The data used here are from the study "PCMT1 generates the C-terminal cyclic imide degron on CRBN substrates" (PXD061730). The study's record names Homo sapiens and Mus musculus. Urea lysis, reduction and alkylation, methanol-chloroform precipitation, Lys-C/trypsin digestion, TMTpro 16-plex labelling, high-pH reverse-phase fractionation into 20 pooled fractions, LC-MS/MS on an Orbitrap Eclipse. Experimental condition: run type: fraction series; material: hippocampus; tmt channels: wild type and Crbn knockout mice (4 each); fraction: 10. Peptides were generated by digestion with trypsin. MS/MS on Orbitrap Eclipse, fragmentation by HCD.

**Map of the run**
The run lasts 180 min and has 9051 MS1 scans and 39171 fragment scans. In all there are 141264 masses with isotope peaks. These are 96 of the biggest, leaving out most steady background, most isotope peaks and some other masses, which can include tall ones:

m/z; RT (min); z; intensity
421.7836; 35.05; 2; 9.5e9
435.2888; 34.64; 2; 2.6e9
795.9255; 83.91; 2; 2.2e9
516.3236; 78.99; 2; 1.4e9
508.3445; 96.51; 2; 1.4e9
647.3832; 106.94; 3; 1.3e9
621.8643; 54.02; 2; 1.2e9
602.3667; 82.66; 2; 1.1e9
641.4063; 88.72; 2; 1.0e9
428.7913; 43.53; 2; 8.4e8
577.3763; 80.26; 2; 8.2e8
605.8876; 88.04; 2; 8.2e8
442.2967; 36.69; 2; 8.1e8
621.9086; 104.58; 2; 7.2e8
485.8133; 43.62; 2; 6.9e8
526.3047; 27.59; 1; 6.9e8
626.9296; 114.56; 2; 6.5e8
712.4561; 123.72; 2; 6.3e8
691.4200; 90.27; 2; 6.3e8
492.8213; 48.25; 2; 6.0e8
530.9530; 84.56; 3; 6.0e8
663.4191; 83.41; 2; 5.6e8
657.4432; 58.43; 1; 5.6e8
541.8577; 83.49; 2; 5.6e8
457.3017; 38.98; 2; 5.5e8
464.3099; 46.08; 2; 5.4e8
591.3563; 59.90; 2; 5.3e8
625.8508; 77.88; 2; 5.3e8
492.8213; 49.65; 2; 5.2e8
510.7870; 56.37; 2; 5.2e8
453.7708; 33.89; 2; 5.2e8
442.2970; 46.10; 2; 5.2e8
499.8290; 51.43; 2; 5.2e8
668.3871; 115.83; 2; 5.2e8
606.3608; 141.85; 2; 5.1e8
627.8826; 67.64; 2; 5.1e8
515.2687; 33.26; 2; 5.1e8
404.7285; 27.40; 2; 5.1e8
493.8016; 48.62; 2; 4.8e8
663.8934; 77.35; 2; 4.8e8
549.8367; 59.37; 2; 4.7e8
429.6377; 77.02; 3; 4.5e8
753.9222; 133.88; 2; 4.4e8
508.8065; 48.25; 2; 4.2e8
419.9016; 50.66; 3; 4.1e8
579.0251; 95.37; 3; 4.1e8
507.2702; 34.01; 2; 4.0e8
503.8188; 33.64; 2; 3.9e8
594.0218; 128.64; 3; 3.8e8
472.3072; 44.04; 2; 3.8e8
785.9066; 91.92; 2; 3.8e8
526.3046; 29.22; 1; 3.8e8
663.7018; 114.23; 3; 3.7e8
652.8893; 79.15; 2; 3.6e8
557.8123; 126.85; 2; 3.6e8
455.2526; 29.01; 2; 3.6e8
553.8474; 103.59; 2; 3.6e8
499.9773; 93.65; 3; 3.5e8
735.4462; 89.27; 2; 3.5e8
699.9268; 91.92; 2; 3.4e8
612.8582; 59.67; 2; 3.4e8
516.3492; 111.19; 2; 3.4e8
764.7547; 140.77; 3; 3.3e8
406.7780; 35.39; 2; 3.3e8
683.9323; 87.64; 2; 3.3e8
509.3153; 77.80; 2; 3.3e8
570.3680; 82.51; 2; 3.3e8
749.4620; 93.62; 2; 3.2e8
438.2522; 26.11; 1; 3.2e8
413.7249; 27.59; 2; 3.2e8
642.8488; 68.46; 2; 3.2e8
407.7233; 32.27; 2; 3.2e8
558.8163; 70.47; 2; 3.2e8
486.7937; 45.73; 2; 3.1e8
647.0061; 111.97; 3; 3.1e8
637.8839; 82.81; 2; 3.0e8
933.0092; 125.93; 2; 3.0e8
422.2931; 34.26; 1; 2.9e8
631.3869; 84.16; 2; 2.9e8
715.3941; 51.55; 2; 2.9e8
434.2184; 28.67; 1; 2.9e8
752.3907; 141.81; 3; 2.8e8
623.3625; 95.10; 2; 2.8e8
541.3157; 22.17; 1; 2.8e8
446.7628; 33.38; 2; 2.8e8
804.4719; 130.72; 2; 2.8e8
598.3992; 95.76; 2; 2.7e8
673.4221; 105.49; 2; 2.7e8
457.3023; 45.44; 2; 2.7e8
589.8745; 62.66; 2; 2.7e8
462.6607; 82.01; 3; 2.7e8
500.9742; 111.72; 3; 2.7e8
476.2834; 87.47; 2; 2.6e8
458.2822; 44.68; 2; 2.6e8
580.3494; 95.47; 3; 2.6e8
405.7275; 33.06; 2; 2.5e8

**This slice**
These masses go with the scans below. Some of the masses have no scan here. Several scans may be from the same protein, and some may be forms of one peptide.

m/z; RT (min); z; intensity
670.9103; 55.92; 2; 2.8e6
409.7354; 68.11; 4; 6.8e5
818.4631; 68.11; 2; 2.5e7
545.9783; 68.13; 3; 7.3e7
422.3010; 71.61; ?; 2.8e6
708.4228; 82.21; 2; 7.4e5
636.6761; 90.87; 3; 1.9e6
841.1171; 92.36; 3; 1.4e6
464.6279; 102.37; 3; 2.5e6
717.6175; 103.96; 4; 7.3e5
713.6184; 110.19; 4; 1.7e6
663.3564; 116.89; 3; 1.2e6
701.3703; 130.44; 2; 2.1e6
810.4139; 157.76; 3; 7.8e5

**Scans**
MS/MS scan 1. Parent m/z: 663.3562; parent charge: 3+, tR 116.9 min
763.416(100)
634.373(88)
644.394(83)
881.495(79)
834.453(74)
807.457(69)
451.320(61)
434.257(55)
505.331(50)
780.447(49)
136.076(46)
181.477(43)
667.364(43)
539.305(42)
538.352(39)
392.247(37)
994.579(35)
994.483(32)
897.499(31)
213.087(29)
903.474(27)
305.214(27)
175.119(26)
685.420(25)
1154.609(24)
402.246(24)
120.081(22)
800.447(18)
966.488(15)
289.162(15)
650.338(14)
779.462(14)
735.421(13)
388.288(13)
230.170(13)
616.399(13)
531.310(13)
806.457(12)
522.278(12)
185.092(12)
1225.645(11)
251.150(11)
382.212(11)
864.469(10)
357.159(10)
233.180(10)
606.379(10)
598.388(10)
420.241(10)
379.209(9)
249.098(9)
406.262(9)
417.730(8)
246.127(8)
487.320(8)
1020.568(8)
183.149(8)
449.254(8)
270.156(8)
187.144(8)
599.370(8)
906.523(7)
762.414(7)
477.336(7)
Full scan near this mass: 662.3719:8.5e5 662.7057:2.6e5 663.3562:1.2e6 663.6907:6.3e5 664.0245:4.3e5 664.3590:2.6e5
Best hit: [TMTpro]-SIEEAC[Carbamidomethyl]LTLQHLNR
Estimated probability: 99%
Fragment assignments:
- 763.416: b4
- 634.373: b3
- 881.495: y7
- 834.453: b5
- 505.331: b2
- 780.447: y6
- 667.364: y5
- 539.305: y4
- 392.247: b1
- 994.579: y8
- 994.483: b6
- 305.214: cleaved tag
- 175.119: y1
- 1154.609: y9
- 402.246: y3
- 966.488: a6
- 289.162: y2
- 650.338: y5-NH3
- 735.421: a4
- 806.457: a5
- 522.278: y4-NH3
- 1225.645: y10
- 251.150: internal HL
- 382.212: y6-NH3++
- 864.469: y7-NH3
- 606.379: a3
- 379.209: internal LQH
- 487.320: b2-H2O
- 270.156: y4++
- 477.336: a2

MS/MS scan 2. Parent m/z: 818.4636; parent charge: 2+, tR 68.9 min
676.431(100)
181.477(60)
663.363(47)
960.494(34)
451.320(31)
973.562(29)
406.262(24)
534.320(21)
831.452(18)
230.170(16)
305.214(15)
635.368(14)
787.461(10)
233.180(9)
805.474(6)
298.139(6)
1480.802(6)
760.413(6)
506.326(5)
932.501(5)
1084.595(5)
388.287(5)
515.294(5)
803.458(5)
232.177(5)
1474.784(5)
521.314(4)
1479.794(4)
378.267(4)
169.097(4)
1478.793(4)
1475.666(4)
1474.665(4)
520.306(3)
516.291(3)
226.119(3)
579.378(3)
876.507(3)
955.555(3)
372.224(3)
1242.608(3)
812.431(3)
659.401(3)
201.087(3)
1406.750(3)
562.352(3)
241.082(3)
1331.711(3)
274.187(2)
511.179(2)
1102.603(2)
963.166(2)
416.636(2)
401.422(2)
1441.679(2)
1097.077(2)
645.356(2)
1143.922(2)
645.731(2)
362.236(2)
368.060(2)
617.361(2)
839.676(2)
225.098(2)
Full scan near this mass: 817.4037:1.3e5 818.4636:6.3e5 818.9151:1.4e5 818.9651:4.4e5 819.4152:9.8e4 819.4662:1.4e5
Best hit: [TMTpro]-TQEPAEPQK[TMTpro]
Estimated probability: 99%
Fragment assignments:
- 676.431: y3
- 663.363: b3
- 960.494: b6
- 451.320: y1
- 973.562: y6
- 406.262: b1
- 534.320: b2
- 831.452: b5
- 305.214: cleaved tag
- 635.368: a3
- 787.461: y4-H2O
- 805.474: y4
- 298.139: internal EPA
- 760.413: b4
- 506.326: a2
- 932.501: a6
- 1084.595: y7-H2O
- 803.458: a5
- 378.267: a1
- 169.097: internal PA
- 226.119: internal PQ
- 579.378: y2
- 876.507: y5
- 955.555: y6-H2O
- 659.401: y3-NH3
- 201.087: internal AE
- 562.352: y2-NH3
- 1102.603: y7
- 645.356: b3-H2O

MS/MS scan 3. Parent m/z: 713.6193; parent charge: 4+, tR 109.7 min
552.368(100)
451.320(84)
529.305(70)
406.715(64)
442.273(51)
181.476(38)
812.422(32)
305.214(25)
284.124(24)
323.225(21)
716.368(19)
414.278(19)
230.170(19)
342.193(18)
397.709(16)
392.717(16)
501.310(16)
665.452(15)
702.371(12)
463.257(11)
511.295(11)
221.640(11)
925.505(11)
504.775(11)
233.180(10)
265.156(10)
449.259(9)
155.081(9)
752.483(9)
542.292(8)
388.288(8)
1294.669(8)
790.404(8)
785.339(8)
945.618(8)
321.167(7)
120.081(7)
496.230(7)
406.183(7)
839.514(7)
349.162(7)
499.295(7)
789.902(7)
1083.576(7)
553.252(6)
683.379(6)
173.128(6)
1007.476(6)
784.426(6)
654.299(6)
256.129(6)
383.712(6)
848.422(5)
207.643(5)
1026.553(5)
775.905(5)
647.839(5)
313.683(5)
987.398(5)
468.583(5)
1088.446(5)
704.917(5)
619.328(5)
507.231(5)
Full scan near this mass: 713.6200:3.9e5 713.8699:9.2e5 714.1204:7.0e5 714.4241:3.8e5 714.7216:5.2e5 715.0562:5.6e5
Best hit: [TMTpro]-HSPGEITGPGGHFMTSDSSLTK[TMTpro]
Estimated probability: 99%
Fragment assignments:
- 552.368: y2
- 451.320: y1
- 529.305: b2
- 406.715: b5++
- 442.273: b1
- 812.422: b5
- 305.214: cleaved tag
- 284.124: internal PGE
- 716.368: b12++
- 414.278: a1
- 342.193: b4++
- 397.709: b5-H2O++
- 501.310: a2
- 665.452: y3
- 463.257: b6++
- 511.295: b2-H2O
- 221.640: b1++
- 925.505: b6
- 504.775: b7-H2O++
- 265.156: b2++
- 155.081: internal PG
- 752.483: y4
- 542.292: b8++
- 1294.669: b11
- 790.404: b13++ isotope
- 120.081: Imm-F
- 496.230: internal PGGHF
- 839.514: y5
- 349.162: internal PGGH
- 789.902: b13++
- 1083.576: b8
- 683.379: b4
- 784.426: a5
- 256.129: internal TGP
- 1026.553: b7
- 647.839: b11++
- 313.683: b3++
- 619.328: b10++

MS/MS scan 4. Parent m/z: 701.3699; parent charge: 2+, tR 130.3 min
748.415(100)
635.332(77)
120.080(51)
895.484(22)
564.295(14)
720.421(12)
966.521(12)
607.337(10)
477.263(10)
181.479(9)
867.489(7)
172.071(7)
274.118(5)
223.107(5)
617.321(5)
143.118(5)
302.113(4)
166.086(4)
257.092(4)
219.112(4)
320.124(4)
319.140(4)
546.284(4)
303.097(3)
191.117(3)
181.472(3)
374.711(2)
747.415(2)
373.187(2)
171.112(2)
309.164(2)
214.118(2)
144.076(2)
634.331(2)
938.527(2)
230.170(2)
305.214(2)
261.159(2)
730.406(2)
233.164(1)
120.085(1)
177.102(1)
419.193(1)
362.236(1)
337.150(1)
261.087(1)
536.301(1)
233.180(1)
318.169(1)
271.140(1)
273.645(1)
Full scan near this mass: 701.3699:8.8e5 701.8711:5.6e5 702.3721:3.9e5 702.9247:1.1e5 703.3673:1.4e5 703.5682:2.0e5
Best hit: [TMTpro]-GDSALFAVNGF
Estimated probability: 99%
Fragment assignments:
- 748.415: b5
- 635.332: b4
- 120.080: Imm-F
- 895.484: b6
- 564.295: b3
- 720.421: a5
- 966.521: b7
- 607.337: a4
- 477.263: b2
- 867.489: a6
- 172.071: internal NG
- 223.107: y2
- 617.321: b4-H2O
- 143.118: internal AV-CO
- 166.086: y1
- 219.112: internal FA
- 320.124: y3-NH3
- 319.140: y3-H2O
- 546.284: b3-H2O
- 191.117: internal FA-CO
- 171.112: internal AV
- 214.118: internal VN
- 144.076: internal NG-CO
- 938.527: a7
- 305.214: cleaved tag
- 261.159: internal LF
- 730.406: b5-H2O
- 233.164: internal LF-CO
- 419.193: y4-NH3
- 362.236: b1
- 337.150: y3
- 536.301: a3
- 271.140: internal VNG

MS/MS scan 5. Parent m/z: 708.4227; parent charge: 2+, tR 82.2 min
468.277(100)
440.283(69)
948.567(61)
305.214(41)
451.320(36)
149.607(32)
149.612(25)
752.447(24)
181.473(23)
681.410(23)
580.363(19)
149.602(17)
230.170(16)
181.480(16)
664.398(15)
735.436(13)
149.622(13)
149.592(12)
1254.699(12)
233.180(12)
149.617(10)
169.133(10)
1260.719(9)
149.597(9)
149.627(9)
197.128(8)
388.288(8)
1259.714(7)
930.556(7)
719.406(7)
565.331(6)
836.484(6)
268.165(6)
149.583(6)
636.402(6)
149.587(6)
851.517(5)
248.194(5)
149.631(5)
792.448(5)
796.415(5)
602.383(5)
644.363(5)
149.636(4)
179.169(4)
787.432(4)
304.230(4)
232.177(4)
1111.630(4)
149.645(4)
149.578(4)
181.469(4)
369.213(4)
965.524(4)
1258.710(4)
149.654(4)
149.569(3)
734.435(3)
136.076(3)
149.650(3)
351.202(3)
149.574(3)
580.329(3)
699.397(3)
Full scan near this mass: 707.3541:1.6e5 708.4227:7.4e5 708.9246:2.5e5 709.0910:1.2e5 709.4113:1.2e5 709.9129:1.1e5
Best hit: [TMTpro]-YPVATQ[Deamidated]K[TMTpro]
Estimated probability: 99%
Fragment assignments:
- 468.277: b1
- 440.283: a1
- 948.567: y6
- 305.214: cleaved tag
- 451.320: y1
- 752.447: y4
- 681.410: y3
- 580.363: y2
- 664.398: b3
- 735.436: b4
- 169.133: internal PV-CO
- 197.128: internal PV
- 930.556: y6-H2O
- 565.331: b2
- 836.484: b5
- 268.165: internal PVA
- 636.402: a3
- 851.517: y5
- 369.213: internal PVAT
- 965.524: b6
- 734.435: y4-H2O
- 136.076: Imm-Y

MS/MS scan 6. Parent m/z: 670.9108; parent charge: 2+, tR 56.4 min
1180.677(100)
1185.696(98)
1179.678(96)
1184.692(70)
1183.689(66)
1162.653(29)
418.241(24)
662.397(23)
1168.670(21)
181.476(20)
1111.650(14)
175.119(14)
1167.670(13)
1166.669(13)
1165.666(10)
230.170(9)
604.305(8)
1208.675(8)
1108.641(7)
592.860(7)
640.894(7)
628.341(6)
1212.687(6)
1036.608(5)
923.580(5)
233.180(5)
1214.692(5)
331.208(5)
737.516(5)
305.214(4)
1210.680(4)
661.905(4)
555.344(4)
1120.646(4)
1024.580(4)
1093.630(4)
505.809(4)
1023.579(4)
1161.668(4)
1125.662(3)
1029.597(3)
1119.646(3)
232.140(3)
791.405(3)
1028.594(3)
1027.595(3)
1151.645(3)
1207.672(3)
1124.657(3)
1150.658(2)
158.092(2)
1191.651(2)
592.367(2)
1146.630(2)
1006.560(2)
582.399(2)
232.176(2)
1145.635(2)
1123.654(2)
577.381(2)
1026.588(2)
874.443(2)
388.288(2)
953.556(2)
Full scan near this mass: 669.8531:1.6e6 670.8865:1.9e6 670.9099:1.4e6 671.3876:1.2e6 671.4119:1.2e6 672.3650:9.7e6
Best hit: [TMTpro]-K[TMTpro]GESVGR
Estimated probability: 90%
Fragment assignments:
- 418.241: y4
- 662.397: precursor-NH3++
- 175.119: y1
- 604.305: y6
- 923.580: b3
- 331.208: y3
- 737.516: b1
- 305.214: cleaved tag
- 661.905: precursor-H2O++
- 555.344: b5++
- 505.809: b4++
- 232.140: y2
- 158.092: y1-NH3

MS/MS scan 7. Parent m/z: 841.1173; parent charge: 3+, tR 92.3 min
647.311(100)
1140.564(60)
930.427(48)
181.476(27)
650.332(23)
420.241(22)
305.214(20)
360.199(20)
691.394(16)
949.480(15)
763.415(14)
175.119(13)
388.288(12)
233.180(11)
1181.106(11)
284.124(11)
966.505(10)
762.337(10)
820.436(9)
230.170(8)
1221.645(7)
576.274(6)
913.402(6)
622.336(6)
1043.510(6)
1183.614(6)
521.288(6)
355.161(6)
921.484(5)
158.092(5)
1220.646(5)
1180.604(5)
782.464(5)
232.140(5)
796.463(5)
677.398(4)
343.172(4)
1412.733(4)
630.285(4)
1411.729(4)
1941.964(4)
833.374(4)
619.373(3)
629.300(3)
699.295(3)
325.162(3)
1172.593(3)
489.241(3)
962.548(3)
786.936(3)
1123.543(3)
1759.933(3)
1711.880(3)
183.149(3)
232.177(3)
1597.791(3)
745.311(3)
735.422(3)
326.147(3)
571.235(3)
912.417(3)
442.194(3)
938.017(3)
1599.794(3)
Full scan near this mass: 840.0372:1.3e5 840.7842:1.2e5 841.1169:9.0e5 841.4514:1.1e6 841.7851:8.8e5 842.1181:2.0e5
Best hit: [TMTpro]-DTELGEK[TMTpro]PLPADASEQGR
Estimated probability: 99%
Fragment assignments:
- 647.311: y6
- 1140.564: y11
- 930.427: y9
- 650.332: b3
- 420.241: b1
- 305.214: cleaved tag
- 360.199: y3
- 691.394: b7++
- 949.480: b6
- 763.415: b4
- 175.119: y1
- 284.124: internal PAD
- 762.337: y7
- 820.436: b5
- 576.274: y5
- 913.402: y9-NH3
- 622.336: a3
- 1043.510: y10
- 521.288: b2
- 355.161: internal PADA
- 921.484: a6
- 158.092: y1-NH3
- 232.140: y2
- 796.463: b9++
- 343.172: y3-NH3
- 630.285: y6-NH3
- 833.374: y8
- 619.373: internal GEK[TMTpro]
- 629.300: y6-H2O
- 489.241: y4
- 786.936: y12++
- 1123.543: y11-NH3
- 745.311: y7-NH3
- 735.422: a4
- 571.235: internal PADASE
- 912.417: y9-H2O
- 442.194: internal PADAS
- 938.017: b12++

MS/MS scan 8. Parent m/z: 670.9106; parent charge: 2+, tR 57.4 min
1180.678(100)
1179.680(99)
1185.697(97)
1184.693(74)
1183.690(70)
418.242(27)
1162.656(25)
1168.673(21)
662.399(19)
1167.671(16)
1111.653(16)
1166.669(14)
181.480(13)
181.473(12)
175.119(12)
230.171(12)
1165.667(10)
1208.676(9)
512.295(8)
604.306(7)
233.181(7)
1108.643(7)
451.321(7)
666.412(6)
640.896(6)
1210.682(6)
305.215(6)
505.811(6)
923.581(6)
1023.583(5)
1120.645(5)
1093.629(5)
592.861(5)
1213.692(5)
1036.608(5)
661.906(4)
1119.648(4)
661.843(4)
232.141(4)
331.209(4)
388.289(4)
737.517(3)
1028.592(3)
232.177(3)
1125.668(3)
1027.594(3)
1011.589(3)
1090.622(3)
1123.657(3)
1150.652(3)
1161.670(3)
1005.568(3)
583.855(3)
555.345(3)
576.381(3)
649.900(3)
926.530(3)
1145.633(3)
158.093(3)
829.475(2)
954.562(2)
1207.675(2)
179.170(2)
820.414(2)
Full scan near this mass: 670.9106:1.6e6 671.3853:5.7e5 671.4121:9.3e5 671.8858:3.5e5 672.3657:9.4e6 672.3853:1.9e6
Same precursor as scan 6. Shared peaks include scan 6's b3, b4++, b5++, y1, y2, y3, y4 and y6.
Best hit: [TMTpro]-K[TMTpro]GESVGR
Estimated probability: 90%
Fragment assignments:
- 418.242: y4
- 662.399: precursor-NH3++
- 175.119: y1
- 604.306: y6
- 305.215: cleaved tag
- 505.811: b4++
- 923.581: b3
- 661.906: precursor-H2O++
- 232.141: y2
- 331.209: y3
- 737.517: b1
- 583.855: b6++
- 555.345: b5++
- 158.093: y1-NH3

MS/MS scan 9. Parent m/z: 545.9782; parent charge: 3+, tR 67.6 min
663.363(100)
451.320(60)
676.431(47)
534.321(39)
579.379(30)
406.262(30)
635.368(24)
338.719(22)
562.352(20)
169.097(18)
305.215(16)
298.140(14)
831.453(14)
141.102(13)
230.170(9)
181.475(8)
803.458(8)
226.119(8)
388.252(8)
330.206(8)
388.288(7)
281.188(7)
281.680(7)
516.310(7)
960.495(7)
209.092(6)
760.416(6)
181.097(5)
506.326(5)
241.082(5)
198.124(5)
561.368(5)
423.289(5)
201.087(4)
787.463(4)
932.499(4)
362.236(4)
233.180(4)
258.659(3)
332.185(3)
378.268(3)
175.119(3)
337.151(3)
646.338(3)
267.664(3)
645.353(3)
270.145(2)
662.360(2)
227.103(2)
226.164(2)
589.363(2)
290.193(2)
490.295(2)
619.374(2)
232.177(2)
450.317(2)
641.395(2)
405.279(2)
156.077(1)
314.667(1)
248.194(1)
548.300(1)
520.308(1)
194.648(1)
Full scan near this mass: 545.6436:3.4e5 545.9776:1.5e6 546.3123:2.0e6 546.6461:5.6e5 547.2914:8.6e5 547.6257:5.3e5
Same neutral mass as scan 2, in a different charge state. Shared peaks include that scan's b2, b3, b4, b5, b6, y1, y2 and y3.
Best hit: [TMTpro]-TQEPAEPQK[TMTpro]
Estimated probability: 99%
Fragment assignments:
- 663.363: b3
- 451.320: y1
- 676.431: y3
- 534.321: b2
- 579.379: y2
- 406.262: b1
- 635.368: a3
- 338.719: y3++
- 562.352: y2-NH3
- 169.097: internal PA
- 305.215: cleaved tag
- 298.140: internal EPA
- 831.453: b5
- 141.102: internal PA-CO
- 803.458: a5
- 226.119: internal PQ
- 330.206: y3-NH3++
- 281.680: y2-NH3++
- 516.310: b2-H2O
- 960.495: b6
- 209.092: internal EP-H2O
- 760.416: b4
- 506.326: a2
- 198.124: internal PQ-CO
- 561.368: y2-H2O
- 201.087: internal AE
- 787.463: y4-H2O
- 932.499: a6
- 378.268: a1
- 646.338: b3-NH3
- 645.353: b3-H2O
- 227.103: internal EP
- 226.164: y1++
- 290.193: y2++

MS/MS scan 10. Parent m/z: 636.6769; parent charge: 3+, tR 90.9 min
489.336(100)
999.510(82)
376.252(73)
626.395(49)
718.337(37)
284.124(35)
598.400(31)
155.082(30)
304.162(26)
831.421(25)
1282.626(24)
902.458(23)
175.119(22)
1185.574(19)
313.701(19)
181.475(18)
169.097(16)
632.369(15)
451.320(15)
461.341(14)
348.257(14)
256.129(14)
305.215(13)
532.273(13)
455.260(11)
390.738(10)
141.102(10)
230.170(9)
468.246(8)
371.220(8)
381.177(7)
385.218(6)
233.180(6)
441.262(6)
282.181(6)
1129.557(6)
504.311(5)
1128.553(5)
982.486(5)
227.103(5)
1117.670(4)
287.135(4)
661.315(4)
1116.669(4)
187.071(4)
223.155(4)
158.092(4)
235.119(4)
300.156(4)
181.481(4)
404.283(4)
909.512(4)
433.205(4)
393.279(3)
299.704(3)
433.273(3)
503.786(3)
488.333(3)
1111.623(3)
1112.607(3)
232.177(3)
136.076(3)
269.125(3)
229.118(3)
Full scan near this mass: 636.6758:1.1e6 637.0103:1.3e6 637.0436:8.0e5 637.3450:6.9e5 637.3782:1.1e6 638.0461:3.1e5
Best hit: [TMTpro]-ALHPGEPALGEVEER
Estimated probability: 99%
Fragment assignments:
- 489.336: b2
- 999.510: y9
- 376.252: b1
- 626.395: b3
- 718.337: y6
- 284.124: internal PGE
- 598.400: a3
- 155.082: internal PG
- 304.162: y2
- 831.421: y7
- 1282.626: y12
- 902.458: y8
- 175.119: y1
- 1185.574: y11
- 313.701: b3++
- 169.097: internal PA
- 461.341: a2
- 348.257: a1
- 305.215: cleaved tag
- 532.273: y4
- 455.260: b6++
- 390.738: b5++
- 141.102: internal PA-CO
- 468.246: internal PALGE
- 381.177: internal PGEP
- 282.181: internal PAL
- 1129.557: y10 isotope
- 1128.553: y10
- 982.486: y9-NH3
- 227.103: internal EP
- 287.135: y2-NH3
- 661.315: y5
- 187.071: internal GE
- 158.092: y1-NH3
- 235.119: internal HP
- 300.156: internal LGE
- 909.512: b6
- 433.205: y3
- 503.786: b7++
- 229.118: internal EV

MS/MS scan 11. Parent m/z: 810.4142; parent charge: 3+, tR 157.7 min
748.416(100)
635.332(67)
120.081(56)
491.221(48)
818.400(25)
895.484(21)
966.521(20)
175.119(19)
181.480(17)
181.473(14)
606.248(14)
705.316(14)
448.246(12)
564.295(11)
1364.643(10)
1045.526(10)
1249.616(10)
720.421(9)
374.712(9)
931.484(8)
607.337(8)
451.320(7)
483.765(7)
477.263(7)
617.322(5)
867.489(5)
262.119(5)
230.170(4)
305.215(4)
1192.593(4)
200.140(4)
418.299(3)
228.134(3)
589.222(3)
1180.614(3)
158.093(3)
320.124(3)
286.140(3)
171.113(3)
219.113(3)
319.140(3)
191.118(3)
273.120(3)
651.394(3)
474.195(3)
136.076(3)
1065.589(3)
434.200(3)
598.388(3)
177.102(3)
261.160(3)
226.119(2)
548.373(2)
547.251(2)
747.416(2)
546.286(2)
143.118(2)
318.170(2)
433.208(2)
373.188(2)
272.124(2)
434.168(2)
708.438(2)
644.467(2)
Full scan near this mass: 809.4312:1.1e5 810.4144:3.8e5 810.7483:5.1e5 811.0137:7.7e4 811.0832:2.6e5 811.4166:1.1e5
Relative to scan 4, the neutral mass is about 1027.50 Da heavier. The peaks in common include that scan's b2, b3, b4, b5, b6 and b7. Moved by the same mass: scan 4's y3 to 1364.643 (y13 here).
Best hit: [TMTpro]-GDSALFAVN[Deamidated]GFNILVDGGSDR
Estimated probability: 99%
Fragment assignments:
- 748.416: b5
- 635.332: b4
- 120.081: Imm-F
- 491.221: y5
- 818.400: y8
- 895.484: b6
- 966.521: b7
- 175.119: y1
- 606.248: y6
- 705.316: y7
- 564.295: b3
- 1364.643: y13
- 1045.526: y10
- 1249.616: y12
- 720.421: a5
- 931.484: y9
- 607.337: a4
- 477.263: b2
- 617.322: b4-H2O
- 867.489: a6
- 262.119: internal FN
- 305.215: cleaved tag
- 1192.593: y11
- 200.140: internal NI-CO
- 228.134: internal NI
- 589.222: y6-NH3
- 1180.614: b9
- 158.093: y1-NH3
- 320.124: internal N[Deamidated]GF
- 286.140: internal AVN[Deamidated]
- 171.113: internal AV
- 219.113: internal FA
- 319.140: internal GFN
- 191.118: internal FA-CO
- 273.120: y2-NH3
- 474.195: y5-NH3
- 1065.589: b8
- 434.200: y4
- 261.160: internal LF
- 546.286: b3-H2O
- 143.118: internal AV-CO
- 433.208: internal FAVN[Deamidated]
- 272.124: internal VN[Deamidated]G
- 434.168: internal N[Deamidated]GFN

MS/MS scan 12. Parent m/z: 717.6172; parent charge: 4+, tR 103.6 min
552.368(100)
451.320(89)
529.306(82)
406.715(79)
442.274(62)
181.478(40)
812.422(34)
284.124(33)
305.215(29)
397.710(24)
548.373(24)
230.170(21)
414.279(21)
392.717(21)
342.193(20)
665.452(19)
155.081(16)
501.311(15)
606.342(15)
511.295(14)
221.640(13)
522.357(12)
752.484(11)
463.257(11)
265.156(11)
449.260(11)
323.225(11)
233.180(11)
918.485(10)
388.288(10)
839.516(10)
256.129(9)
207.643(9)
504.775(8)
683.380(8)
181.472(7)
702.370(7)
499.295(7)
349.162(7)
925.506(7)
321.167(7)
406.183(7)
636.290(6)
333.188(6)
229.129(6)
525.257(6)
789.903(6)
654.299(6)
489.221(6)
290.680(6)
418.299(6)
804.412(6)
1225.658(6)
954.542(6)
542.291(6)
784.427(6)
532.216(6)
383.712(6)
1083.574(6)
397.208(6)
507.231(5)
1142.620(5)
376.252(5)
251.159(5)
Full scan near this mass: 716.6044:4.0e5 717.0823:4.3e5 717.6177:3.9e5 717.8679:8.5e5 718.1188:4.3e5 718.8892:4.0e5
Relative to scan 3, the neutral mass is about 15.99 Da heavier. Recurring here: scan 3's b8, b8++, b13++, y1, y2, y3, y4 and y5.
Best hit: [TMTpro]-HSPGEITGPGGHFM[Oxidation]TSDSSLTK[TMTpro]
Estimated probability: 99%
Fragment assignments:
- 552.368: y2
- 451.320: y1
- 529.306: b2
- 406.715: b5++
- 442.274: b1
- 812.422: b5
- 284.124: internal PGE
- 305.215: cleaved tag
- 397.710: b5-H2O++
- 414.279: a1
- 342.193: b4++
- 665.452: y3
- 155.081: internal PG
- 501.311: a2
- 511.295: b2-H2O
- 221.640: b1++
- 752.484: y4
- 463.257: b6++
- 265.156: b2++
- 839.516: y5
- 256.129: internal TGP
- 504.775: b7-H2O++
- 683.380: b4
- 349.162: internal PGGH
- 925.506: b6
- 333.188: b4-H2O++
- 789.903: b13++
- 1225.658: y9-CH4SO
- 954.542: y6
- 542.291: b8++
- 784.427: a5
- 1083.574: b8
- 397.208: internal PGEI
- 1142.620: y8

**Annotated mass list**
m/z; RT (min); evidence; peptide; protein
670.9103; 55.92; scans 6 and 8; [TMTpro]-K[TMTpro]GESVGR; Map1a
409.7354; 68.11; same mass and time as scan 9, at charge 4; [TMTpro]-TQEPAEPQK[TMTpro]; Map1a
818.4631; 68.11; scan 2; [TMTpro]-TQEPAEPQK[TMTpro]; Map1a
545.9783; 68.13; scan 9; [TMTpro]-TQEPAEPQK[TMTpro]; Map1a
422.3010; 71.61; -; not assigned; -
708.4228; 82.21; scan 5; [TMTpro]-YPVATQ[Deamidated]K[TMTpro]; Map1a
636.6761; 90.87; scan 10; [TMTpro]-ALHPGEPALGEVEER; Map1a
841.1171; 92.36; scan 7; [TMTpro]-DTELGEK[TMTpro]PLPADASEQGR; Map1a
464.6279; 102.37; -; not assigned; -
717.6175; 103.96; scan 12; [TMTpro]-HSPGEITGPGGHFM[Oxidation]TSDSSLTK[TMTpro]; Map1a
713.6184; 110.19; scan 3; [TMTpro]-HSPGEITGPGGHFMTSDSSLTK[TMTpro]; Map1a
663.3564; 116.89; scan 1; [TMTpro]-SIEEAC[Carbamidomethyl]LTLQHLNR; Map1a
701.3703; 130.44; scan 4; [TMTpro]-GDSALFAVNGF; Map1a (or a close relative)
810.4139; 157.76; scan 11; [TMTpro]-GDSALFAVN[Deamidated]GFNILVDGGSDR; Map1a

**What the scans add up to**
- Scans 1, 2, 3, 4, 5, 6, 7, 8, 9, 10, 11 and 12: 9 peptides of Microtubule-associated protein 1A (Map1a, Q9QYR6). These scans cover residues 48-68, 155-168, 291-297, 551-568, 923-929, 964-978, 1113-1121 and 1288-1309 of its 2776 residues. 1 of the peptides could also come from a close relative.